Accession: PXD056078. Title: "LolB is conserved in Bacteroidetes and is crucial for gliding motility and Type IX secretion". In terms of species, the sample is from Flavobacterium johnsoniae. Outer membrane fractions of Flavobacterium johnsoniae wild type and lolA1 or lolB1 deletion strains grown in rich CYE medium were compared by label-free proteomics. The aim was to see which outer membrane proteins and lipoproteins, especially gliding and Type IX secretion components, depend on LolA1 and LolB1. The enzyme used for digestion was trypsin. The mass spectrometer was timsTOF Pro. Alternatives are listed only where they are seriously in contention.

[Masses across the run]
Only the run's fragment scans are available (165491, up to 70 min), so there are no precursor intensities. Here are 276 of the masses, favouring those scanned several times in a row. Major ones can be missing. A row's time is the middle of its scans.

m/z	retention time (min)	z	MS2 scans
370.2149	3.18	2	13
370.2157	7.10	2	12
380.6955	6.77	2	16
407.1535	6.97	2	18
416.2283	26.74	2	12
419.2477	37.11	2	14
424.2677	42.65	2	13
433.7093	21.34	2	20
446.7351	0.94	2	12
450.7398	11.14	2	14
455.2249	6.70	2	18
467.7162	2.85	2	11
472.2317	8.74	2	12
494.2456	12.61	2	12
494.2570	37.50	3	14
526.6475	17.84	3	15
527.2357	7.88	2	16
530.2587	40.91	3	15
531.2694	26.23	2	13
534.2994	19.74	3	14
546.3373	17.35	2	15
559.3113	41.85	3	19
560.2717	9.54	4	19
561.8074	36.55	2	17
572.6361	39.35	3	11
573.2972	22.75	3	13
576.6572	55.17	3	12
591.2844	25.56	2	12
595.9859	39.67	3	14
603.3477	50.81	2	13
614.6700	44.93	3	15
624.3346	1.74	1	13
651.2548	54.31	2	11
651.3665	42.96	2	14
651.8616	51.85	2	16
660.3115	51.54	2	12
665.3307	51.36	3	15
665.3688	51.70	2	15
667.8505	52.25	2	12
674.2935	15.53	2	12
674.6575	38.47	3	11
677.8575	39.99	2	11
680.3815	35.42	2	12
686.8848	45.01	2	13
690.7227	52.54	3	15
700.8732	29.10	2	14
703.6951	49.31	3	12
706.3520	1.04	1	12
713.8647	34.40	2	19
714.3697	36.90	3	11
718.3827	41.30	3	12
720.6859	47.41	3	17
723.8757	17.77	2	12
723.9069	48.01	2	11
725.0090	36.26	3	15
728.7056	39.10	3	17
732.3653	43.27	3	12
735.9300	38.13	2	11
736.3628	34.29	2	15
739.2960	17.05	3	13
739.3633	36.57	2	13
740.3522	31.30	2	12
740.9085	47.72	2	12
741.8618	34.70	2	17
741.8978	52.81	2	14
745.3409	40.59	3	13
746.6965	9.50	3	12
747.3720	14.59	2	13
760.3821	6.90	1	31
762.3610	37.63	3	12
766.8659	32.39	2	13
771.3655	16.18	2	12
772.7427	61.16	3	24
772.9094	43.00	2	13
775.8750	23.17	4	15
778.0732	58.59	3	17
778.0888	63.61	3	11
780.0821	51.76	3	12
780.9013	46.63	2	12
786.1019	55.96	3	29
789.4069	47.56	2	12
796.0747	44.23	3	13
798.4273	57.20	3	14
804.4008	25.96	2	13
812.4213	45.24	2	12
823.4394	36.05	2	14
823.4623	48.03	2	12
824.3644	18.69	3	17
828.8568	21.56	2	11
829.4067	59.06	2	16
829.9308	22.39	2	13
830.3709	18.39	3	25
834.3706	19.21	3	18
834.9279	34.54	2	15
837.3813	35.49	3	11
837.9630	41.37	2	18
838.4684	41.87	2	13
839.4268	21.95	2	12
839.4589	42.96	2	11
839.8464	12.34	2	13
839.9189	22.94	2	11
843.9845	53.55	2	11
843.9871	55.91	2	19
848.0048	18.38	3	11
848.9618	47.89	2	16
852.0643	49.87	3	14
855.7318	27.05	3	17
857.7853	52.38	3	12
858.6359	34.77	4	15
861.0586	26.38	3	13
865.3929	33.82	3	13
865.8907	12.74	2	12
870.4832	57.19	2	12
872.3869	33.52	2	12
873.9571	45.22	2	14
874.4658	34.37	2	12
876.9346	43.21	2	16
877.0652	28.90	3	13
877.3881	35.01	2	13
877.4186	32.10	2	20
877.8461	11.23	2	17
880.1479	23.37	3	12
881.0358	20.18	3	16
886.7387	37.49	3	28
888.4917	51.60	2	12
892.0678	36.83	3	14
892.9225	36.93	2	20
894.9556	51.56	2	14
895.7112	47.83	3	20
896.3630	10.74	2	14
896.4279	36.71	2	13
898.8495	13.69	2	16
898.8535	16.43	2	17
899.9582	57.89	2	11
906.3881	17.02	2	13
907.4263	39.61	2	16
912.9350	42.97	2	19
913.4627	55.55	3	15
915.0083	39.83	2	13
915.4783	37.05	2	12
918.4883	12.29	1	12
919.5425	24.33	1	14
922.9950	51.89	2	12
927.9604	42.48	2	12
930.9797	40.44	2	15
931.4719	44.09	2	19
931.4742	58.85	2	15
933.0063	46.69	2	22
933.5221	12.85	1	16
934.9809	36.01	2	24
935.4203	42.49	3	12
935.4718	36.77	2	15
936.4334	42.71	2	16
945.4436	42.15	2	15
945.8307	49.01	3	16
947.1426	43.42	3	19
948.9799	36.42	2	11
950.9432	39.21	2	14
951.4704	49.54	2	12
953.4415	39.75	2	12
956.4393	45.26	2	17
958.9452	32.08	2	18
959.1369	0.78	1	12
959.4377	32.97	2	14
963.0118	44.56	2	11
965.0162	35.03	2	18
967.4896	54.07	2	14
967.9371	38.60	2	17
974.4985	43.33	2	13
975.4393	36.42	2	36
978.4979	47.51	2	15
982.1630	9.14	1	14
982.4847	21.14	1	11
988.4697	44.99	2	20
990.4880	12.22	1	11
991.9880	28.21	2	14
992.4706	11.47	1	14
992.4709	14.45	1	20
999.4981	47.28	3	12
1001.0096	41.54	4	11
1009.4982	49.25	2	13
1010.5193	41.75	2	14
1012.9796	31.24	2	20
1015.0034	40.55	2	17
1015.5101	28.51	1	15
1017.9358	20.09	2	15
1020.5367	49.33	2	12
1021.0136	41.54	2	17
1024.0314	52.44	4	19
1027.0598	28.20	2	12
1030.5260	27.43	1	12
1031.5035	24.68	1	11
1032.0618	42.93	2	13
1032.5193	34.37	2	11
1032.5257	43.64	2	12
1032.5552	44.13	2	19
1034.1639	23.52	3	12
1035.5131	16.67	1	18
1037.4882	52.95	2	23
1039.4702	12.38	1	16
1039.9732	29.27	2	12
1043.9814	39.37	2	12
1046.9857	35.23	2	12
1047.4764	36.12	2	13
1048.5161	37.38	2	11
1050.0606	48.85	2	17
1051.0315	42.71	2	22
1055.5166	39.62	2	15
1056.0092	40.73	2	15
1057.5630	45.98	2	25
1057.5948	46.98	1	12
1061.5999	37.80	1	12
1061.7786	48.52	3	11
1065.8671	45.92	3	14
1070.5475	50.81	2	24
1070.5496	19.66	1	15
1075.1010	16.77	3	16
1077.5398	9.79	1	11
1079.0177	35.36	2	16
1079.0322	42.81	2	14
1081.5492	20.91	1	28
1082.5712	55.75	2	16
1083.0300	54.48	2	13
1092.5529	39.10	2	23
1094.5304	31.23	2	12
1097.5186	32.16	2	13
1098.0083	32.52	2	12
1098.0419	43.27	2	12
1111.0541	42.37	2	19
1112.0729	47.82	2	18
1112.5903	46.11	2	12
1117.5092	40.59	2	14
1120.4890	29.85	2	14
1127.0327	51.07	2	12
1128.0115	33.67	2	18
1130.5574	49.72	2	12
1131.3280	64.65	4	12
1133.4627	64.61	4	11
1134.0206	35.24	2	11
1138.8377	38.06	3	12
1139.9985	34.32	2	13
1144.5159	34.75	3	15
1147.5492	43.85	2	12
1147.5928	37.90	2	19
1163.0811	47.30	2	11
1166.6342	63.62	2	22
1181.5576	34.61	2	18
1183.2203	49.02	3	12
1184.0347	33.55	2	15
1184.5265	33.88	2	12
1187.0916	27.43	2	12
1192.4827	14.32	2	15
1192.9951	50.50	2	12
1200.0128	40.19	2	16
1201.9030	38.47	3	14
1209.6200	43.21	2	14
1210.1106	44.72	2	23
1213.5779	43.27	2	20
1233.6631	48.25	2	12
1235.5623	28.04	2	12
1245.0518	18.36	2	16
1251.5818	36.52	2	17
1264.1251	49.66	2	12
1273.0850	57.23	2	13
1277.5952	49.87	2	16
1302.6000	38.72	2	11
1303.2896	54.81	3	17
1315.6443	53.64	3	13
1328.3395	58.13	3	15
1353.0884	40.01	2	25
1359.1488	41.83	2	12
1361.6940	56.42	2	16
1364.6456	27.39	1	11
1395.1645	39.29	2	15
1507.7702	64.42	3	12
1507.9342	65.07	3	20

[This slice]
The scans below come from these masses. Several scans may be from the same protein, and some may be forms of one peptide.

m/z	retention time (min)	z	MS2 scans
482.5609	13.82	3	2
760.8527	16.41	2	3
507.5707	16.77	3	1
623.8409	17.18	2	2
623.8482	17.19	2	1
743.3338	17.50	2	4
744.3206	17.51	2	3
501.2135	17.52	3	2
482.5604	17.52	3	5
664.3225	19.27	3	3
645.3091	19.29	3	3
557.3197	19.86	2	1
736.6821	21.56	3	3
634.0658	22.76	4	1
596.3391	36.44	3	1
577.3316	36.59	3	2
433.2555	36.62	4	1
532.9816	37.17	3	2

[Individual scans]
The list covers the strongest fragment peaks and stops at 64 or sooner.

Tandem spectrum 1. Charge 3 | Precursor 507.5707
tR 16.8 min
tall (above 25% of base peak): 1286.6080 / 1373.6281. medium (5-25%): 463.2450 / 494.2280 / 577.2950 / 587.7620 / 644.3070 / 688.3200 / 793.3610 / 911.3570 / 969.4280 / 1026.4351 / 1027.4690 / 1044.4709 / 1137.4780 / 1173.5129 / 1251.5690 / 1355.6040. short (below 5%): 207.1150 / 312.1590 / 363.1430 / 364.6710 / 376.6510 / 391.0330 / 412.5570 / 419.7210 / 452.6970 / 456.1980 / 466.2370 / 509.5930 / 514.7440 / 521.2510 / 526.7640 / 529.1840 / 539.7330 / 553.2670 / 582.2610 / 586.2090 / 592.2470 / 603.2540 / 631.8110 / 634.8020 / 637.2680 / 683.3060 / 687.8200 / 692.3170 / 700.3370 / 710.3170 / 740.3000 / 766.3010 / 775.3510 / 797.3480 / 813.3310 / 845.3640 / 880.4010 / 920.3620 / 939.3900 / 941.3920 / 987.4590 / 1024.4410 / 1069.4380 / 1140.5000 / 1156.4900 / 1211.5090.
Top hit: FSIEGH(cam)TDNTGSAK
Match probability: 75%
From: OmpA/MotB domain protein (Fjoh_0697, A5FM39), if the peptide is right
Peaks accounted for:
| m/z | ion |
|---|---|
| 207.1150 | a2 |
| 364.6710 | b6²⁺ |
| 463.2450 | y5 |
| 494.2280 | y9²⁺ |
| 577.2950 | y6 |
| 634.8020 | y12-H2O²⁺ |
| 692.3170 | y7 |
| 710.3170 | b6-H2O |
| 775.3510 | y8-H2O |
| 793.3610 | y8 |
| 969.4280 | y9-H2O |
| 987.4590 | y9 |
| 1044.4709 | y10 |
| 1156.4900 | y11-NH3 |
| 1173.5129 | y11 |
| 1286.6080 | y12 |
| 1355.6040 | y13-H2O |
| 1373.6281 | y13 |

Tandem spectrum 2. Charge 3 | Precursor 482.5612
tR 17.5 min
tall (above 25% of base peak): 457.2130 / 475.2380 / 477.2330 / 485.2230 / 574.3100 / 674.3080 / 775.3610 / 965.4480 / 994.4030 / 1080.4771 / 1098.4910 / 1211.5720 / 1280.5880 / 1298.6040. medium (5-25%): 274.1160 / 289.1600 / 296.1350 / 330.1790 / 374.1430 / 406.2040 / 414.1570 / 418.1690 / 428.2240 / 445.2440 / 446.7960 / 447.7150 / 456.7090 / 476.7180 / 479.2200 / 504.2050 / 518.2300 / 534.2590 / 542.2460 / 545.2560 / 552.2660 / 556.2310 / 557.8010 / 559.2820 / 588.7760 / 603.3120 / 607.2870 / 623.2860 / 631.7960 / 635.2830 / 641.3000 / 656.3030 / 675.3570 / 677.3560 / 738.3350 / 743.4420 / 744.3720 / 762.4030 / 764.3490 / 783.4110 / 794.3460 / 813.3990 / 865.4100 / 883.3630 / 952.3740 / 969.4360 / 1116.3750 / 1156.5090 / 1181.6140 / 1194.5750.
Top hit: FSIEGHTDNT(-h2o)GSAK
Match probability: 50%
Next best: FSIEGHTDNTGS(-h2o)AK [35%]
The peaks do not settle the modification site.
From: OmpA/MotB domain protein (Fjoh_0697, A5FM39)
Fragments explained for the first candidate:
| m/z | ion |
|---|---|
| 296.1350 | int(GHT) |
| 330.1790 | b3-H2O |
| 445.2440 | y5 |
| 447.7150 | y9-H2O²⁺ |
| 456.7090 | y9²⁺ |
| 476.7180 | y10-NH3²⁺ |
| 477.2330 | b4 |
| 485.2230 | y10²⁺ |
| 534.2590 | b5 |
| 559.2820 | y6 |
| 641.3000 | y13-NH3²⁺ |
| 656.3030 | y7-H2O |
| 674.3080 | y7 |
| 775.3610 | y8 |
| 969.4360 | y10 |
| 1080.4771 | y11-H2O |
| 1098.4910 | y11 |
| 1211.5720 | y12 |
| 1280.5880 | y13-H2O |
| 1298.6040 | y13 |

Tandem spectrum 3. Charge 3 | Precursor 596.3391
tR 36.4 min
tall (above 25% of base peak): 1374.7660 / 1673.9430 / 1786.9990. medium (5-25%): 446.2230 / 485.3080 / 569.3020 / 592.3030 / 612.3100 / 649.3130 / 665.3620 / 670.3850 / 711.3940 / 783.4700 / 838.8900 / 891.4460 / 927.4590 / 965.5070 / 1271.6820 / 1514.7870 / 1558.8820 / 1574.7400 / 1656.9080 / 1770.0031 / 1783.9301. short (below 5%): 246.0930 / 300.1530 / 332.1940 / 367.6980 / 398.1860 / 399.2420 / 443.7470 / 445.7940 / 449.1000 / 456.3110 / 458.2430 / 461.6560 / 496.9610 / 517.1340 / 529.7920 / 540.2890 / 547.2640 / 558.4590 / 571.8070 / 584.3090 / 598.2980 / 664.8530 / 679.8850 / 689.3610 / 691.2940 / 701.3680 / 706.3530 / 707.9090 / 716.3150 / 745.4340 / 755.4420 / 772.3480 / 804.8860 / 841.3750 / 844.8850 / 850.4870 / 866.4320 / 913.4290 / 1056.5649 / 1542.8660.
Top hit: LDAIKEILK(cam)NYPNAK
Match probability: 70%
From: OmpA/MotB domain protein (Fjoh_0697, A5FM39), if the peptide is right
Peaks accounted for:
| m/z | ion |
|---|---|
| 300.1530 | b3 |
| 332.1940 | y3 |
| 592.3030 | y5 |
| 670.3850 | b6 |
| 679.8850 | b11²⁺ |
| 706.3530 | y6 |
| 783.4700 | b7 |
| 1374.7660 | y11 |
| 1558.8820 | y13 |
| 1656.9080 | y14-NH3 |
| 1673.9430 | y14 |
| 1786.9990 | parent |

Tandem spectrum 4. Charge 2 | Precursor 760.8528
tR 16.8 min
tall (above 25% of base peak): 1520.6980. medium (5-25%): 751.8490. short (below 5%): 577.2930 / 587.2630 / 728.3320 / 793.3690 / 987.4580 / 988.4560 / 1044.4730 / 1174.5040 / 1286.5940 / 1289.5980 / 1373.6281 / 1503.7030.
Top hit: FSIEGH(cam)TDNTGSAK
Match probability: 90%
From: OmpA/MotB domain protein (Fjoh_0697, A5FM39)
Peaks accounted for:
| m/z | ion |
|---|---|
| 577.2930 | y6 |
| 587.2630 | y11²⁺ |
| 728.3320 | b6 |
| 751.8490 | parent-H2O²⁺ |
| 793.3690 | y8 |
| 987.4580 | y9 |
| 988.4560 | y9 M+1 |
| 1044.4730 | y10 |
| 1286.5940 | y12 |
| 1373.6281 | y13 |
| 1520.6980 | parent |

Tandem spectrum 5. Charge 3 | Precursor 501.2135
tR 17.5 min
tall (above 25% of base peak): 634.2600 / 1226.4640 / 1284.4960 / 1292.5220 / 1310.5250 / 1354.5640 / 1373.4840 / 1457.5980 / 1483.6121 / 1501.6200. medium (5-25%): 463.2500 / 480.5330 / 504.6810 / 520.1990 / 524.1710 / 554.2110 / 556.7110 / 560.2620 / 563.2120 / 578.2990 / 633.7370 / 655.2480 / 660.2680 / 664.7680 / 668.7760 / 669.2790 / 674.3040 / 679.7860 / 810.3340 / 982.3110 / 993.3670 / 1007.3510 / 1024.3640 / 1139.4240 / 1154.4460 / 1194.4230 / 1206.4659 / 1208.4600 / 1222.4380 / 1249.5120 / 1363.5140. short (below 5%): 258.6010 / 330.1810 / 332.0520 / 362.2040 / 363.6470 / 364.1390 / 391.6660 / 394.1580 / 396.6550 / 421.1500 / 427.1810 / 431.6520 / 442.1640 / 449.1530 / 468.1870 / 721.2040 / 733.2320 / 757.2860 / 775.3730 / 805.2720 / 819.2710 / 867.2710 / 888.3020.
Top hit: FSIEGHTDNTGSAK with a calcium ion in place of two protons (+37.947 Da) (unlocalised)
Match probability: 40%
From: OmpA/MotB domain protein (Fjoh_0697, A5FM39), if the peptide is right
Peaks accounted for:
| m/z | ion |
|---|---|
| 330.1810 | b3-H2O |
| 362.2040 | y4 |
| 463.2500 | y5 |
| 504.6810 | y10-NH3²⁺ |
| 520.1990 | b9²⁺ |
| 560.2620 | y6-NH3 |
| 633.7370 | b12-H2O²⁺ |
| 634.2600 | y12²⁺ |
| 668.7760 | y13-H2O²⁺ |
| 669.2790 | y13-NH3²⁺ |
| 1154.4460 | y11 |
| 1249.5120 | y12-H2O |
| 1284.4960 | b12 |
| 1354.5640 | y13 |

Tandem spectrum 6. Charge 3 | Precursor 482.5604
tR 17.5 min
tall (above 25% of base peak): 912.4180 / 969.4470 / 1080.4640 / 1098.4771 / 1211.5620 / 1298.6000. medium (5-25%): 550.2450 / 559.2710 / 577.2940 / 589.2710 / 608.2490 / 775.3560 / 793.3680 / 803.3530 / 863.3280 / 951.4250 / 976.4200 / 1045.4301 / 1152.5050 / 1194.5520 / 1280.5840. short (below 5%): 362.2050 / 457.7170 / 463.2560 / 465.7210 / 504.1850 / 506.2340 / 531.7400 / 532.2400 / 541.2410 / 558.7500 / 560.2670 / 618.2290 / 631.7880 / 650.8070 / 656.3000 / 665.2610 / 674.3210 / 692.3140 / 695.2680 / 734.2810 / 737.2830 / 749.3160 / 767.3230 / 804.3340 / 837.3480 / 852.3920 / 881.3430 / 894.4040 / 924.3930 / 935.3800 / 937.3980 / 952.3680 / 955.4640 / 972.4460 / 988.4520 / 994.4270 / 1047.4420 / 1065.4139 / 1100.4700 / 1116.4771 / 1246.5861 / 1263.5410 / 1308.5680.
Top hit: unknown

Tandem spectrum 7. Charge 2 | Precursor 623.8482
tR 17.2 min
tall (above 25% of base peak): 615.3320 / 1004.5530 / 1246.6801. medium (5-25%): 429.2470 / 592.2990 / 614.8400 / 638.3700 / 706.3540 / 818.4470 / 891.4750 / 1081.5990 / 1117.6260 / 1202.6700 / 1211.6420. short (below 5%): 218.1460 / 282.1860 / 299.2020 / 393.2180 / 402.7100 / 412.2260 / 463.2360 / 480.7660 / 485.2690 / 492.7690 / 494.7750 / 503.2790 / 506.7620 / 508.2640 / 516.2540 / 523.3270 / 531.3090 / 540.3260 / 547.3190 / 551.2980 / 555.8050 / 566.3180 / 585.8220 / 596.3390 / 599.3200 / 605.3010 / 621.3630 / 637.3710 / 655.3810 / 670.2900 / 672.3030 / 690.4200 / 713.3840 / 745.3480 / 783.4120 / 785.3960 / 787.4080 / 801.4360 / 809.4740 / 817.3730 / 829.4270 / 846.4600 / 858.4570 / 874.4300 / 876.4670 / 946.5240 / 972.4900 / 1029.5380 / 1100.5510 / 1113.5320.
Top hit: EILK(cam)NYPNAK
Match probability: 90%
From: OmpA/MotB domain protein (Fjoh_0697, A5FM39)
Peaks accounted for:
| m/z | ion |
|---|---|
| 218.1460 | y2 |
| 412.2260 | y4-NH3 |
| 429.2470 | y4 |
| 506.7620 | b8-NH3²⁺ |
| 523.3270 | b4-H2O |
| 592.2990 | y5 |
| 614.8400 | parent-H2O²⁺ |
| 615.3320 | parent-NH3²⁺ |
| 637.3710 | b5-H2O |
| 655.3810 | b5 |
| 706.3540 | y6 |
| 818.4470 | b6 |
| 874.4300 | y7-NH3 |
| 891.4750 | y7 |
| 1004.5530 | y8 |
| 1029.5380 | b8 |
| 1117.6260 | y9 |
| 1246.6801 | parent |

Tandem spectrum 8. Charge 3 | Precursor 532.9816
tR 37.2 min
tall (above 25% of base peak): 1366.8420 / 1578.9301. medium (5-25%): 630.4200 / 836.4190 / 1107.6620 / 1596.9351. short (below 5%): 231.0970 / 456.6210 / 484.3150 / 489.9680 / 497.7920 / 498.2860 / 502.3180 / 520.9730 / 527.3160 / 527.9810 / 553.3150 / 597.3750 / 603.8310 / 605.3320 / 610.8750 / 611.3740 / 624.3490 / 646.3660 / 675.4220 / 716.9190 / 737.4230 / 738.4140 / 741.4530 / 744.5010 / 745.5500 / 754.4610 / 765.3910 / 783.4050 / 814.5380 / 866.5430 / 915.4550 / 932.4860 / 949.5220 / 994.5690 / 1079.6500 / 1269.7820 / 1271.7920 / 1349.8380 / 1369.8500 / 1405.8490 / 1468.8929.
Top hit: ETPARLDAIKEILK
Match probability: 90%
From: OmpA/MotB domain protein (Fjoh_0697, A5FM39)
Peaks accounted for:
| m/z | ion |
|---|---|
| 231.0970 | b2 |
| 484.3150 | y4-H2O |
| 489.9680 | y13³⁺ |
| 502.3180 | y4 |
| 527.3160 | parent-NH3³⁺ |
| 603.8310 | b11-H2O²⁺ |
| 624.3490 | int(PARLDA) |
| 630.4200 | y5 |
| 675.4220 | y12-NH3²⁺ |
| 716.9190 | b13-H2O²⁺ |
| 765.3910 | b7-H2O |
| 783.4050 | b7 |
| 814.5380 | y7 |
| 836.4190 | b8-H2O |
| 949.5220 | b9-H2O |
| 1269.7820 | y11 |
| 1349.8380 | y12-NH3 |
| 1366.8420 | y12 |
| 1596.9351 | parent |

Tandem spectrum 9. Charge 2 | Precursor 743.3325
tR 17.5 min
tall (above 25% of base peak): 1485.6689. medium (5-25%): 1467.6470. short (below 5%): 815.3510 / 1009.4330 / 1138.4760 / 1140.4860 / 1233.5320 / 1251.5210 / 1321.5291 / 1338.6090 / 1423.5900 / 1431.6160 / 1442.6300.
Top hit: FSIEGHTDNTGSAK and a sodium ion in place of a proton (+21.982 Da), position not fixed by the fragments
Match probability: 40%
From: OmpA/MotB domain protein (Fjoh_0697, A5FM39), if the peptide is right
Peaks accounted for:
| m/z | ion |
|---|---|
| 815.3510 | y8 |
| 1009.4330 | y10 |
| 1138.4760 | y11 |
| 1233.5320 | y12-H2O |
| 1321.5291 | b13-H2O |
| 1338.6090 | y13 |

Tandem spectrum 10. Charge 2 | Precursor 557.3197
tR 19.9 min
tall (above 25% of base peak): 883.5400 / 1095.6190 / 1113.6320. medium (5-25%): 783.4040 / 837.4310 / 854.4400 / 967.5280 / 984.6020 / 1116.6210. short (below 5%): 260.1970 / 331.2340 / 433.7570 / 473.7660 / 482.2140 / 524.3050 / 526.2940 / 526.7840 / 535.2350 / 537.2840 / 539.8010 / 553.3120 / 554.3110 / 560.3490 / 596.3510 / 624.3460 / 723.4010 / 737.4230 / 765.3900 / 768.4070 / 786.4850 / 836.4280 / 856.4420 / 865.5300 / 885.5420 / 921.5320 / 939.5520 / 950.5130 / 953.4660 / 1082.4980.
Relative to scan 8, the neutral mass is about 483.30 Da lighter. Shared peaks include scan 8's b7. Moved by the same mass: that scan's y7 to 331.2340 (y3 here), y11 to 786.4850 (y7 here), y12 to 883.5400 (y8 here).
Top hit: ETPARLDAIK
Match probability: 99%
From: OmpA/MotB domain protein (Fjoh_0697, A5FM39)
Peaks accounted for:
| m/z | ion |
|---|---|
| 260.1970 | y2 |
| 331.2340 | y3 |
| 433.7570 | y8-NH3²⁺ |
| 537.2840 | b5-H2O |
| 553.3120 | int(PARLD) |
| 624.3460 | int(PARLDA) |
| 765.3900 | b7-H2O |
| 783.4040 | b7 |
| 786.4850 | y7 |
| 836.4280 | b8-H2O |
| 854.4400 | b8 |
| 865.5300 | y8-H2O |
| 883.5400 | y8 |
| 950.5130 | b9-NH3 |
| 967.5280 | b9 |
| 984.6020 | y9 |
| 1113.6320 | parent |

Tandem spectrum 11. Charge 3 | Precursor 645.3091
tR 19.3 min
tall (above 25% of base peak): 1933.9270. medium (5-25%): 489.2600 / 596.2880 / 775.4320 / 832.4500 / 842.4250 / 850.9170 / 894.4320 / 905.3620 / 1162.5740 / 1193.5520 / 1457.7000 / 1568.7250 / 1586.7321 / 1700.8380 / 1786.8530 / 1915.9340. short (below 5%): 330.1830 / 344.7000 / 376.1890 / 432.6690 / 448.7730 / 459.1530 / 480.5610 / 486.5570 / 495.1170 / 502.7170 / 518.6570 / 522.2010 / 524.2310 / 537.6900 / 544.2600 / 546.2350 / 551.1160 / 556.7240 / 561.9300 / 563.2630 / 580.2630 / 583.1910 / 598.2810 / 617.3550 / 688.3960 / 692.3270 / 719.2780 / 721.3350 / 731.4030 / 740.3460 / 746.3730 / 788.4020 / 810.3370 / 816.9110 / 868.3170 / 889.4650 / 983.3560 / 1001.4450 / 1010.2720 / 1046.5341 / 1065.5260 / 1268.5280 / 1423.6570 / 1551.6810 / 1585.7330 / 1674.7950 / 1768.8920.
Top hit: FSIEGHTDNTGSAKINDK
Match probability: 99%
From: OmpA/MotB domain protein (Fjoh_0697, A5FM39)
Peaks accounted for:
| m/z | ion |
|---|---|
| 330.1830 | b3-H2O |
| 344.7000 | y6²⁺ |
| 376.1890 | y3 |
| 489.2600 | y4 |
| 580.2630 | b11²⁺ |
| 596.2880 | y17³⁺ |
| 617.3550 | y5 |
| 688.3960 | y6 |
| 692.3270 | y13-NH3²⁺ |
| 775.4320 | y7 |
| 832.4500 | y8 |
| 1001.4450 | b9 |
| 1162.5740 | y11 |
| 1457.7000 | y14 |
| 1568.7250 | y15-H2O |
| 1586.7321 | y15 |
| 1786.8530 | y17 |
| 1933.9270 | parent |

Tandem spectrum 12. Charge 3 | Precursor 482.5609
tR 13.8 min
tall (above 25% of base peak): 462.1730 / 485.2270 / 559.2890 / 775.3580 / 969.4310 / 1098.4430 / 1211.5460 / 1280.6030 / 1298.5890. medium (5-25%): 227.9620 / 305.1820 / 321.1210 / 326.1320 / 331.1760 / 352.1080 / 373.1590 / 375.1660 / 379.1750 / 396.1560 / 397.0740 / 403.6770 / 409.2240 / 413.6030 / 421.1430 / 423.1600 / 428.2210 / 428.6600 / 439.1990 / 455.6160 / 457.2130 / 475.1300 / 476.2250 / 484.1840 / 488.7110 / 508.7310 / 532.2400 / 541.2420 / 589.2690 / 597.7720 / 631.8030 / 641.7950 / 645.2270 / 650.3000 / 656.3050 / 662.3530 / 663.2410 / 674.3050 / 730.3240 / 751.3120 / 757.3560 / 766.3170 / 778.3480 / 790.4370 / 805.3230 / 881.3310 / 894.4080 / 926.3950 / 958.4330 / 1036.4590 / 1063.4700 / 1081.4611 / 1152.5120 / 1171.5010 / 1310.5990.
Against scan 4, this peptide measures about 75.03 Da lighter. Moved by the same mass: that scan's y10 to 969.4310, y12 to 1211.5460, y13 to 1298.5890.
Top hit: FSIEGHTDNT(-h2o)GSAK
Match probability: 70%
Next best: FSIEGHTDNTGS(-h2o)AK [5%]; FSIEGHTD(-h2o)NTGSAK [5%]
The peaks do not settle the modification site.
From: OmpA/MotB domain protein (Fjoh_0697, A5FM39)
Fragments explained for the first candidate:
| m/z | ion |
|---|---|
| 305.1820 | y3 |
| 379.1750 | y8-H2O²⁺ |
| 428.2210 | y5-NH3 |
| 476.2250 | y10-H2O²⁺ |
| 485.2270 | y10²⁺ |
| 559.2890 | y6 |
| 597.7720 | y12-NH3²⁺ |
| 656.3050 | y7-H2O |
| 674.3050 | y7 |
| 757.3560 | y8-H2O |
| 775.3580 | y8 |
| 894.4080 | y9-H2O |
| 969.4310 | y10 |
| 1081.4611 | y11-NH3 |
| 1211.5460 | y12 |
| 1280.6030 | y13-H2O |
| 1298.5890 | y13 |

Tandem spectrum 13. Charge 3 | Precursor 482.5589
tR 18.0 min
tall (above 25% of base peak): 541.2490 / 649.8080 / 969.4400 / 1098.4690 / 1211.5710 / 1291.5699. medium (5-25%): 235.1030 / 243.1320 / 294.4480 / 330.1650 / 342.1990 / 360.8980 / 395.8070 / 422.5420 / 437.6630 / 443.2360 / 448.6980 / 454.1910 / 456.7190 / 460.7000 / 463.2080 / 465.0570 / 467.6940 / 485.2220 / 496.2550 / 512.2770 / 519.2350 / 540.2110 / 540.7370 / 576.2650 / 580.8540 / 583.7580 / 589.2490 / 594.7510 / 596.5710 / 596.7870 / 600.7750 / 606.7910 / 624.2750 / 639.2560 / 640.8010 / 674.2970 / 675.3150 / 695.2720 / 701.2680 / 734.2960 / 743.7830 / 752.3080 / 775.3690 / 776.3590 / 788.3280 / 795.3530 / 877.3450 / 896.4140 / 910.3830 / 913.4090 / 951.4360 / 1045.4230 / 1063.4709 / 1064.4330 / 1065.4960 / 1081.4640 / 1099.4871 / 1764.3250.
Top hit: FSIEGHT(-h2o)DNTGSAK
Match probability: 25%
Next best: FSIEGHTDNT(-h2o)GSAK [25%]; FSIEGHTDNTGS(-h2o)AK [20%]; FSIEGHTD(-h2o)NTGSAK [20%]
The peaks do not settle the modification site.
From: OmpA/MotB domain protein (Fjoh_0697, A5FM39)
Fragments explained for the first candidate:
| m/z | ion |
|---|---|
| 330.1650 | int(SIE) |
| 456.7190 | y9²⁺ |
| 485.2220 | y10²⁺ |
| 540.7370 | y11-H2O²⁺ |
| 640.8010 | y13-H2O²⁺ |
| 649.8080 | y13²⁺ |
| 674.2970 | y7-H2O |
| 775.3690 | y8 |
| 951.4360 | y10-H2O |
| 969.4400 | y10 |
| 1081.4640 | y11-NH3 |
| 1098.4690 | y11 |
| 1211.5710 | y12 |

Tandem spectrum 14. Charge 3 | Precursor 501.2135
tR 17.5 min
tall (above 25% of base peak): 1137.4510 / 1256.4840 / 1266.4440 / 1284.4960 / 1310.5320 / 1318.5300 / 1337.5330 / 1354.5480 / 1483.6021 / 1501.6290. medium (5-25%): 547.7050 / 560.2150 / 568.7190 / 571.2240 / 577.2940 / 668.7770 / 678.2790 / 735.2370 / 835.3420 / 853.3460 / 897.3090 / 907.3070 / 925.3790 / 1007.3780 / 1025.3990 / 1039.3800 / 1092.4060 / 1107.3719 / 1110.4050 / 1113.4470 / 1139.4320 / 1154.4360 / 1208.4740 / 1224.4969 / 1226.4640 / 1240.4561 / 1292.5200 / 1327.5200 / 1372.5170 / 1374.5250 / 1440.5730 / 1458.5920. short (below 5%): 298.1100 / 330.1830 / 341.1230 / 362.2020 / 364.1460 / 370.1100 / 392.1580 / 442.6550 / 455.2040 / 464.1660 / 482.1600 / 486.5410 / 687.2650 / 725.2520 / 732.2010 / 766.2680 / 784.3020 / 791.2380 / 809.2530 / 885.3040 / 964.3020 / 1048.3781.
Relative to scan 4, this peptide measures about 19.07 Da lighter. Shared peaks include scan 4's y6. Shifted by that mass: scan 4's y10 to 1025.3990, y13 to 1354.5480.
Top hit: FSIEGHTDNTGSAK + a calcium ion in place of two protons (+37.947 Da) (site open)
Match probability: 90%
From: OmpA/MotB domain protein (Fjoh_0697, A5FM39)
Peaks accounted for:
| m/z | ion |
|---|---|
| 330.1830 | b3-H2O |
| 362.2020 | y4 |
| 568.7190 | y11-H2O²⁺ |
| 577.2940 | y6 |
| 668.7770 | y13-H2O²⁺ |
| 1007.3780 | y10-H2O |
| 1025.3990 | y10 |
| 1039.3800 | b9 |
| 1154.4360 | y11 |
| 1256.4840 | a12 |
| 1284.4960 | b12 |
| 1354.5480 | y13 |
| 1501.6290 | parent |

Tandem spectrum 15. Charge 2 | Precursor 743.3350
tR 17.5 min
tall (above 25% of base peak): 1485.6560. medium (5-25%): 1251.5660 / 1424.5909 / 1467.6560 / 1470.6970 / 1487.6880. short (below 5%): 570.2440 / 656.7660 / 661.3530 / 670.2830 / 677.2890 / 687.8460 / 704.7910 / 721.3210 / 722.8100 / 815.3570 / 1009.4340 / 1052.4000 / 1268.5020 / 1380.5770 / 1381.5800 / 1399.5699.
Top hit: FSIEGHTDNTGSAK and a sodium ion in place of a proton (+21.982 Da), position not fixed by the fragments
Match probability: 40%
From: OmpA/MotB domain protein (Fjoh_0697, A5FM39), if the peptide is right
Peaks accounted for:
| m/z | ion |
|---|---|
| 670.2830 | b13²⁺ |
| 815.3570 | y8 |
| 1009.4340 | y10 |
| 1251.5660 | y12 |
| 1485.6560 | parent |

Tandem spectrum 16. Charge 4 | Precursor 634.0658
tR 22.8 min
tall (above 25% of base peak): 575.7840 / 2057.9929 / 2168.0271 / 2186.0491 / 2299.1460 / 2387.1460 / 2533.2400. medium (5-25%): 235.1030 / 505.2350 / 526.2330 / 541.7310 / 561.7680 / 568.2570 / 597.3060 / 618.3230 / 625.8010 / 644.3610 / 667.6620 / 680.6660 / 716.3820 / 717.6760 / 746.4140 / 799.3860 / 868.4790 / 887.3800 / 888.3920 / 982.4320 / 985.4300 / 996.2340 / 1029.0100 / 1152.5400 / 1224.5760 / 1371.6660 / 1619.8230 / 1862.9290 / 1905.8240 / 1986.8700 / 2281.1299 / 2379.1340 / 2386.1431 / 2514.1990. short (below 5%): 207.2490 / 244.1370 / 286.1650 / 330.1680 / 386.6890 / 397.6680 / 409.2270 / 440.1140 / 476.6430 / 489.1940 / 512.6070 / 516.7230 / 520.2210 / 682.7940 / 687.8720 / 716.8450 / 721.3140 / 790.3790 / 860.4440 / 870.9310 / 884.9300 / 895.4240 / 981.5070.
Against scan 11, the neutral mass is about 599.33 Da heavier. Moved by the same mass, divided by the ion's charge: that scan's y6²⁺ to 644.3610 (y11²⁺ here), y15 to 2186.0491 (y20 here), y17 to 2386.1431 (y22 here).
Top hit: FSIEGHTDNTGSAKINDKLSQDR
Match probability: 99%
From: OmpA/MotB domain protein (Fjoh_0697, A5FM39)
Peaks accounted for:
| m/z | ion |
|---|---|
| 330.1680 | int(SIE) |
| 386.6890 | b7²⁺ |
| 505.2350 | y4 |
| 618.3230 | y5 |
| 644.3610 | y11²⁺ |
| 687.8720 | y12²⁺ |
| 716.3820 | y13²⁺ |
| 746.4140 | y6 |
| 887.3800 | b8 |
| 1029.0100 | y19²⁺ |
| 1862.9290 | y17 |
| 2168.0271 | y20-H2O |
| 2186.0491 | y20 |
| 2281.1299 | y21-H2O |
| 2299.1460 | y21 |
| 2386.1431 | y22 |
| 2533.2400 | parent |

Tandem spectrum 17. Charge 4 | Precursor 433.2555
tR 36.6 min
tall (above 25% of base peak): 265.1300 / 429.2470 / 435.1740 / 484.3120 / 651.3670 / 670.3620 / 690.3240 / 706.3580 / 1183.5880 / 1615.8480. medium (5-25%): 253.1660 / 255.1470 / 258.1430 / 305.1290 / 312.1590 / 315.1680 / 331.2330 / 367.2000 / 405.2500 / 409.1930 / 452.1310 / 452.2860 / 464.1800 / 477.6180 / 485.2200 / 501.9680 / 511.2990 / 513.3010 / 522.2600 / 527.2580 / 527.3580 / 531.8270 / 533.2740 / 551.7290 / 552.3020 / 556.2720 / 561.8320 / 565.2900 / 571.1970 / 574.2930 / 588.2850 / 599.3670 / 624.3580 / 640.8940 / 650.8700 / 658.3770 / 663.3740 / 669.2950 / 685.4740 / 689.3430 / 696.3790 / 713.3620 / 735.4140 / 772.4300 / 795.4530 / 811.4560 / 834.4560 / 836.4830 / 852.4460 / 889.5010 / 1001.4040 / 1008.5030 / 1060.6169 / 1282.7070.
Top hit: LDAIKEILKNYPNAK
Match probability: 90%
From: OmpA/MotB domain protein (Fjoh_0697, A5FM39)
Peaks accounted for:
| m/z | ion |
|---|---|
| 315.1680 | y3-NH3 |
| 429.2470 | y4 |
| 477.6180 | y12³⁺ |
| 650.8700 | y11-NH3²⁺ |
| 651.3670 | b11²⁺ |
| 706.3580 | y6 |
| 834.4560 | y7 |
| 1060.6169 | y9 |

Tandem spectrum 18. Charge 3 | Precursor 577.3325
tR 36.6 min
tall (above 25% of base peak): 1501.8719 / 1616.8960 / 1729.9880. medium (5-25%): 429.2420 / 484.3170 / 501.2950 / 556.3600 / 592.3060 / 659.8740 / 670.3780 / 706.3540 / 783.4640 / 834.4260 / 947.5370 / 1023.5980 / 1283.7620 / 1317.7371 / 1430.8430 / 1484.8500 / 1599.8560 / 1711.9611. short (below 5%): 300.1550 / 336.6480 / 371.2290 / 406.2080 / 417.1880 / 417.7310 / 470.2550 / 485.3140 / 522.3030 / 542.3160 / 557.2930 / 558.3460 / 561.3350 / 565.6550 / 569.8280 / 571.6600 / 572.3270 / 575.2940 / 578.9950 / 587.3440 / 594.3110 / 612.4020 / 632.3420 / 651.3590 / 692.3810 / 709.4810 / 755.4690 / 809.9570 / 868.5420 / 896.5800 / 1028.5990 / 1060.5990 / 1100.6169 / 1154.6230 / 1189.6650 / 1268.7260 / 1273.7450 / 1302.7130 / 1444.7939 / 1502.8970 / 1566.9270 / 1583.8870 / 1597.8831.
The same neutral mass as scan 17, at another charge and at about the same time. The peaks in common include scan 17's y4, y6 and y9.
Top hit: LDAIKEILKNYPNAK
Match probability: 99%
From: OmpA/MotB domain protein (Fjoh_0697, A5FM39)
Peaks accounted for:
| m/z | ion |
|---|---|
| 300.1550 | b3 |
| 371.2290 | int(IKE) |
| 406.2080 | int(KNY) |
| 417.7310 | y7²⁺ |
| 429.2420 | y4 |
| 484.3170 | int(IKEI) |
| 501.2950 | y13³⁺ |
| 522.3030 | y9-NH3²⁺ |
| 561.3350 | b10-NH3²⁺ |
| 571.6600 | parent-NH3³⁺ |
| 592.3060 | y5 |
| 670.3780 | b6 |
| 706.3540 | y6 |
| 755.4690 | a7 |
| 783.4640 | b7 |
| 947.5370 | y8 |
| 1060.5990 | y9 |
| 1189.6650 | y10 |
| 1317.7371 | y11 |
| 1430.8430 | y12 |
| 1484.8500 | y13-NH3 |
| 1501.8719 | y13 |
| 1583.8870 | b14 |
| 1599.8560 | y14-NH3 |
| 1616.8960 | y14 |
| 1729.9880 | parent |

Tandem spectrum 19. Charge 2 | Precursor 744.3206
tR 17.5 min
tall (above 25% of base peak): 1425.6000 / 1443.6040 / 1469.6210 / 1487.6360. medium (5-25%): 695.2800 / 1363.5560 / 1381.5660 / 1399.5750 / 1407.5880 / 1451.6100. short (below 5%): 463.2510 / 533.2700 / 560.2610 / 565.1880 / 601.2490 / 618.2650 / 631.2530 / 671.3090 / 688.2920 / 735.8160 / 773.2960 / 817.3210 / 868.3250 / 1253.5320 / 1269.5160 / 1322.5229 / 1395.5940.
Top hit: FSIEGHTDNTGSAK with an aluminium ion in place of three protons (+23.958 Da); the site is not settled
Match probability: 40%
From: OmpA/MotB domain protein (Fjoh_0697, A5FM39), if the peptide is right
Peaks accounted for:
| m/z | ion |
|---|---|
| 463.2510 | y5 |
| 560.2610 | y6-NH3 |
| 618.2650 | y12-H2O²⁺ |
| 671.3090 | b6 |
| 735.8160 | parent-NH3²⁺ |
| 817.3210 | y8 |
| 1253.5320 | y12 |
| 1487.6360 | parent |

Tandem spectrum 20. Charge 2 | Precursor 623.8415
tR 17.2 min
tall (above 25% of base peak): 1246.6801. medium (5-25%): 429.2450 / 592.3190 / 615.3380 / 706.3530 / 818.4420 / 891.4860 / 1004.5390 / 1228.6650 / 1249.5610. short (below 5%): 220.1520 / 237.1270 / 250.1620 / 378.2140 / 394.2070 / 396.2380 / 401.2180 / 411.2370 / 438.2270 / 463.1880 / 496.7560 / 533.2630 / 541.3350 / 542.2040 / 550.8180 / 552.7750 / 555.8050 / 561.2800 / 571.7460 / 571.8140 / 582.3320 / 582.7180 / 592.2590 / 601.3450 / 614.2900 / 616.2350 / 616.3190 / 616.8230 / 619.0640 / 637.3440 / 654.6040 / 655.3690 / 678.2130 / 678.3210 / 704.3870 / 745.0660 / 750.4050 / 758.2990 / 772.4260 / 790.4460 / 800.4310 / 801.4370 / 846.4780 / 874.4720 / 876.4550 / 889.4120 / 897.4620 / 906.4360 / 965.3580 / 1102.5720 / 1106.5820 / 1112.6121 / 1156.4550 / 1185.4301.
Same precursor as scan 7 and at about the same time. Shared peaks include scan 7's b5, b6, y4, y6, y7 and y8.
Top hit: EILK(cam)NYPNAK
Match probability: 85%
From: OmpA/MotB domain protein (Fjoh_0697, A5FM39)
Peaks accounted for:
| m/z | ion |
|---|---|
| 401.2180 | b6-NH3²⁺ |
| 411.2370 | y4-H2O |
| 429.2450 | y4 |
| 541.3350 | b4 |
| 550.8180 | y9-NH3²⁺ |
| 592.3190 | y5 |
| 615.3380 | parent-NH3²⁺ |
| 655.3690 | b5 |
| 706.3530 | y6 |
| 790.4460 | a6 |
| 800.4310 | b6-H2O |
| 818.4420 | b6 |
| 891.4860 | y7 |
| 1004.5390 | y8 |
| 1246.6801 | parent |

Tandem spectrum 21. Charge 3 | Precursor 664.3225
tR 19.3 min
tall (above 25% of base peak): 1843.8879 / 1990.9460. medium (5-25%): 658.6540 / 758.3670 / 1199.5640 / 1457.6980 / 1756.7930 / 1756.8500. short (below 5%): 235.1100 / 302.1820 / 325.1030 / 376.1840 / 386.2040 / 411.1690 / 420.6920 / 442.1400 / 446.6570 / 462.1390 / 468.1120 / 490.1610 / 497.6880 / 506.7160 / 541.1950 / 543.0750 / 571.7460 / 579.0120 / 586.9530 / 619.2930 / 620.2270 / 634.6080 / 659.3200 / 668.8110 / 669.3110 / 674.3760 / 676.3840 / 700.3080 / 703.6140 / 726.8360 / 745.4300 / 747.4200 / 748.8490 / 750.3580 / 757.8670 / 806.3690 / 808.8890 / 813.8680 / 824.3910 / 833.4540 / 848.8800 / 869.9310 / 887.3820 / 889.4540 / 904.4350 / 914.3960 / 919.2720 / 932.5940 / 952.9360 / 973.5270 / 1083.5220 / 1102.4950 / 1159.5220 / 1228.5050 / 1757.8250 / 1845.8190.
Compared with scan 11, the neutral mass is about 57.04 Da heavier. Recurring here: scan 11's y3. Shifted by that mass: that scan's y6 to 745.4300, y17 to 1843.8879.
Top hit: FSIEGHTDNTGSAK(cam)INDK
Match probability: 70%
From: OmpA/MotB domain protein (Fjoh_0697, A5FM39), if the peptide is right
Peaks accounted for:
| m/z | ion |
|---|---|
| 235.1100 | b2 |
| 376.1840 | y3 |
| 571.7460 | b11-NH3²⁺ |
| 658.6540 | parent-NH3³⁺ |
| 674.3760 | y5 |
| 745.4300 | y6 |
| 748.8490 | y14-H2O²⁺ |
| 757.8670 | y14²⁺ |
| 813.8680 | y15-NH3²⁺ |
| 869.9310 | y16-H2O²⁺ |
| 887.3820 | b8 |
| 914.3960 | b17-NH3²⁺ |
| 1102.4950 | b10 |
| 1159.5220 | b11 |
| 1228.5050 | b12-H2O |
| 1457.6980 | y13 |
| 1756.8500 | y16 |
| 1843.8879 | y17 |
| 1990.9460 | parent |

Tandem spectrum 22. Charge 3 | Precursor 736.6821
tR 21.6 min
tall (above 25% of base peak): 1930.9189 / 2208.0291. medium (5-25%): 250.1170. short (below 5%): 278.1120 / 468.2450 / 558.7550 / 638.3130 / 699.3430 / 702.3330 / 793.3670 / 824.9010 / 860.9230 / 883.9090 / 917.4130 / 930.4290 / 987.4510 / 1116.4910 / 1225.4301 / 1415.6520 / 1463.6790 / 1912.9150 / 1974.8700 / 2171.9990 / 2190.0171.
Top hit: NYPNAK(cam)FSIEGHTDNTGSAK
Match probability: 40%
From: OmpA/MotB domain protein (Fjoh_0697, A5FM39), if the peptide is right
Peaks accounted for:
| m/z | ion |
|---|---|
| 250.1170 | a2 |
| 278.1120 | b2 |
| 558.7550 | y11²⁺ |
| 699.3430 | b12-H2O²⁺ |
| 793.3670 | y8 |
| 824.9010 | y15²⁺ |
| 930.4290 | y9 |
| 987.4510 | y10 |
| 1116.4910 | y11 |
| 1463.6790 | y14 |
| 1912.9150 | y18-H2O |
| 1930.9189 | y18 |
| 2208.0291 | parent |

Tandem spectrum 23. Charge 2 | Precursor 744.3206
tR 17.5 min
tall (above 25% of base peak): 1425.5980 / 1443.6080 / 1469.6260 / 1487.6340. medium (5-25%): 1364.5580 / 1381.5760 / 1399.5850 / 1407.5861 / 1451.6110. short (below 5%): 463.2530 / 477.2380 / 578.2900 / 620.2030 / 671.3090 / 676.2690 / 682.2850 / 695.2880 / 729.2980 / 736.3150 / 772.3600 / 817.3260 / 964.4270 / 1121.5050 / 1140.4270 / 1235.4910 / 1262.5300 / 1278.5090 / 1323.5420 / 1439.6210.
Top hit: FSIEGHTDNTGSAK + an aluminium ion in place of three protons (+23.958 Da) (site open)
Match probability: 40%
From: OmpA/MotB domain protein (Fjoh_0697, A5FM39), if the peptide is right
Peaks accounted for:
| m/z | ion |
|---|---|
| 463.2530 | y5 |
| 477.2380 | b4 |
| 671.3090 | b6 |
| 772.3600 | b7 |
| 817.3260 | y8 |
| 1140.4270 | y11 |
| 1323.5420 | b13-H2O |
| 1487.6340 | parent |

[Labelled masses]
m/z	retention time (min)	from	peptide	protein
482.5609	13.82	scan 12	FSIEGHTDNT(-h2o)GSAK (site uncertain)	OmpA/MotB domain protein (A5FM39)
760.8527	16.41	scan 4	FSIEGH(cam)TDNTGSAK	OmpA/MotB domain protein (A5FM39)
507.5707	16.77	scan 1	FSIEGH(cam)TDNTGSAK (uncertain)	OmpA/MotB domain protein (A5FM39), if the peptide is right
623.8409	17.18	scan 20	EILK(cam)NYPNAK	OmpA/MotB domain protein (A5FM39)
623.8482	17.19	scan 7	EILK(cam)NYPNAK	OmpA/MotB domain protein (A5FM39)
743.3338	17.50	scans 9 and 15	FSIEGHTDNTGSAK and a sodium ion in place of a proton (+21.982 Da), position not fixed by the fragments (only a guess)	OmpA/MotB domain protein (A5FM39), if the peptide is right
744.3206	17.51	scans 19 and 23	FSIEGHTDNTGSAK with an aluminium ion in place of three protons (+23.958 Da); the site is not settled (only a guess)	OmpA/MotB domain protein (A5FM39), if the peptide is right
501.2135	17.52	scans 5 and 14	FSIEGHTDNTGSAK, carrying a calcium ion in place of two protons (+37.947 Da) at an undetermined site	OmpA/MotB domain protein (A5FM39)
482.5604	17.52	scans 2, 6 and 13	FSIEGHTDNT(-h2o)GSAK (site uncertain)	OmpA/MotB domain protein (A5FM39)
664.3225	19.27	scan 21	FSIEGHTDNTGSAK(cam)INDK (uncertain)	OmpA/MotB domain protein (A5FM39), if the peptide is right
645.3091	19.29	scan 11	FSIEGHTDNTGSAKINDK	OmpA/MotB domain protein (A5FM39)
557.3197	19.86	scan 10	ETPARLDAIK	OmpA/MotB domain protein (A5FM39)
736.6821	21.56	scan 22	NYPNAK(cam)FSIEGHTDNTGSAK (only a guess)	OmpA/MotB domain protein (A5FM39), if the peptide is right
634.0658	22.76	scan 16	FSIEGHTDNTGSAKINDKLSQDR	OmpA/MotB domain protein (A5FM39)
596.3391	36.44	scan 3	LDAIKEILK(cam)NYPNAK (uncertain)	OmpA/MotB domain protein (A5FM39), if the peptide is right
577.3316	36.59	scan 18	LDAIKEILKNYPNAK	OmpA/MotB domain protein (A5FM39)
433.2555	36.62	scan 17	LDAIKEILKNYPNAK	OmpA/MotB domain protein (A5FM39)
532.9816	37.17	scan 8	ETPARLDAIKEILK	OmpA/MotB domain protein (A5FM39)

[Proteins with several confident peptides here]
- Scans 2, 4, 7, 8, 10, 11, 12, 13, 14, 16, 17, 18 and 20: 7 peptides of OmpA/MotB domain protein (Fjoh_0697, A5FM39). These scans cover residues 388-430 of its 487 residues. Scans 1, 3, 5, 9, 15, 19, 21, 22 and 23 may belong here too.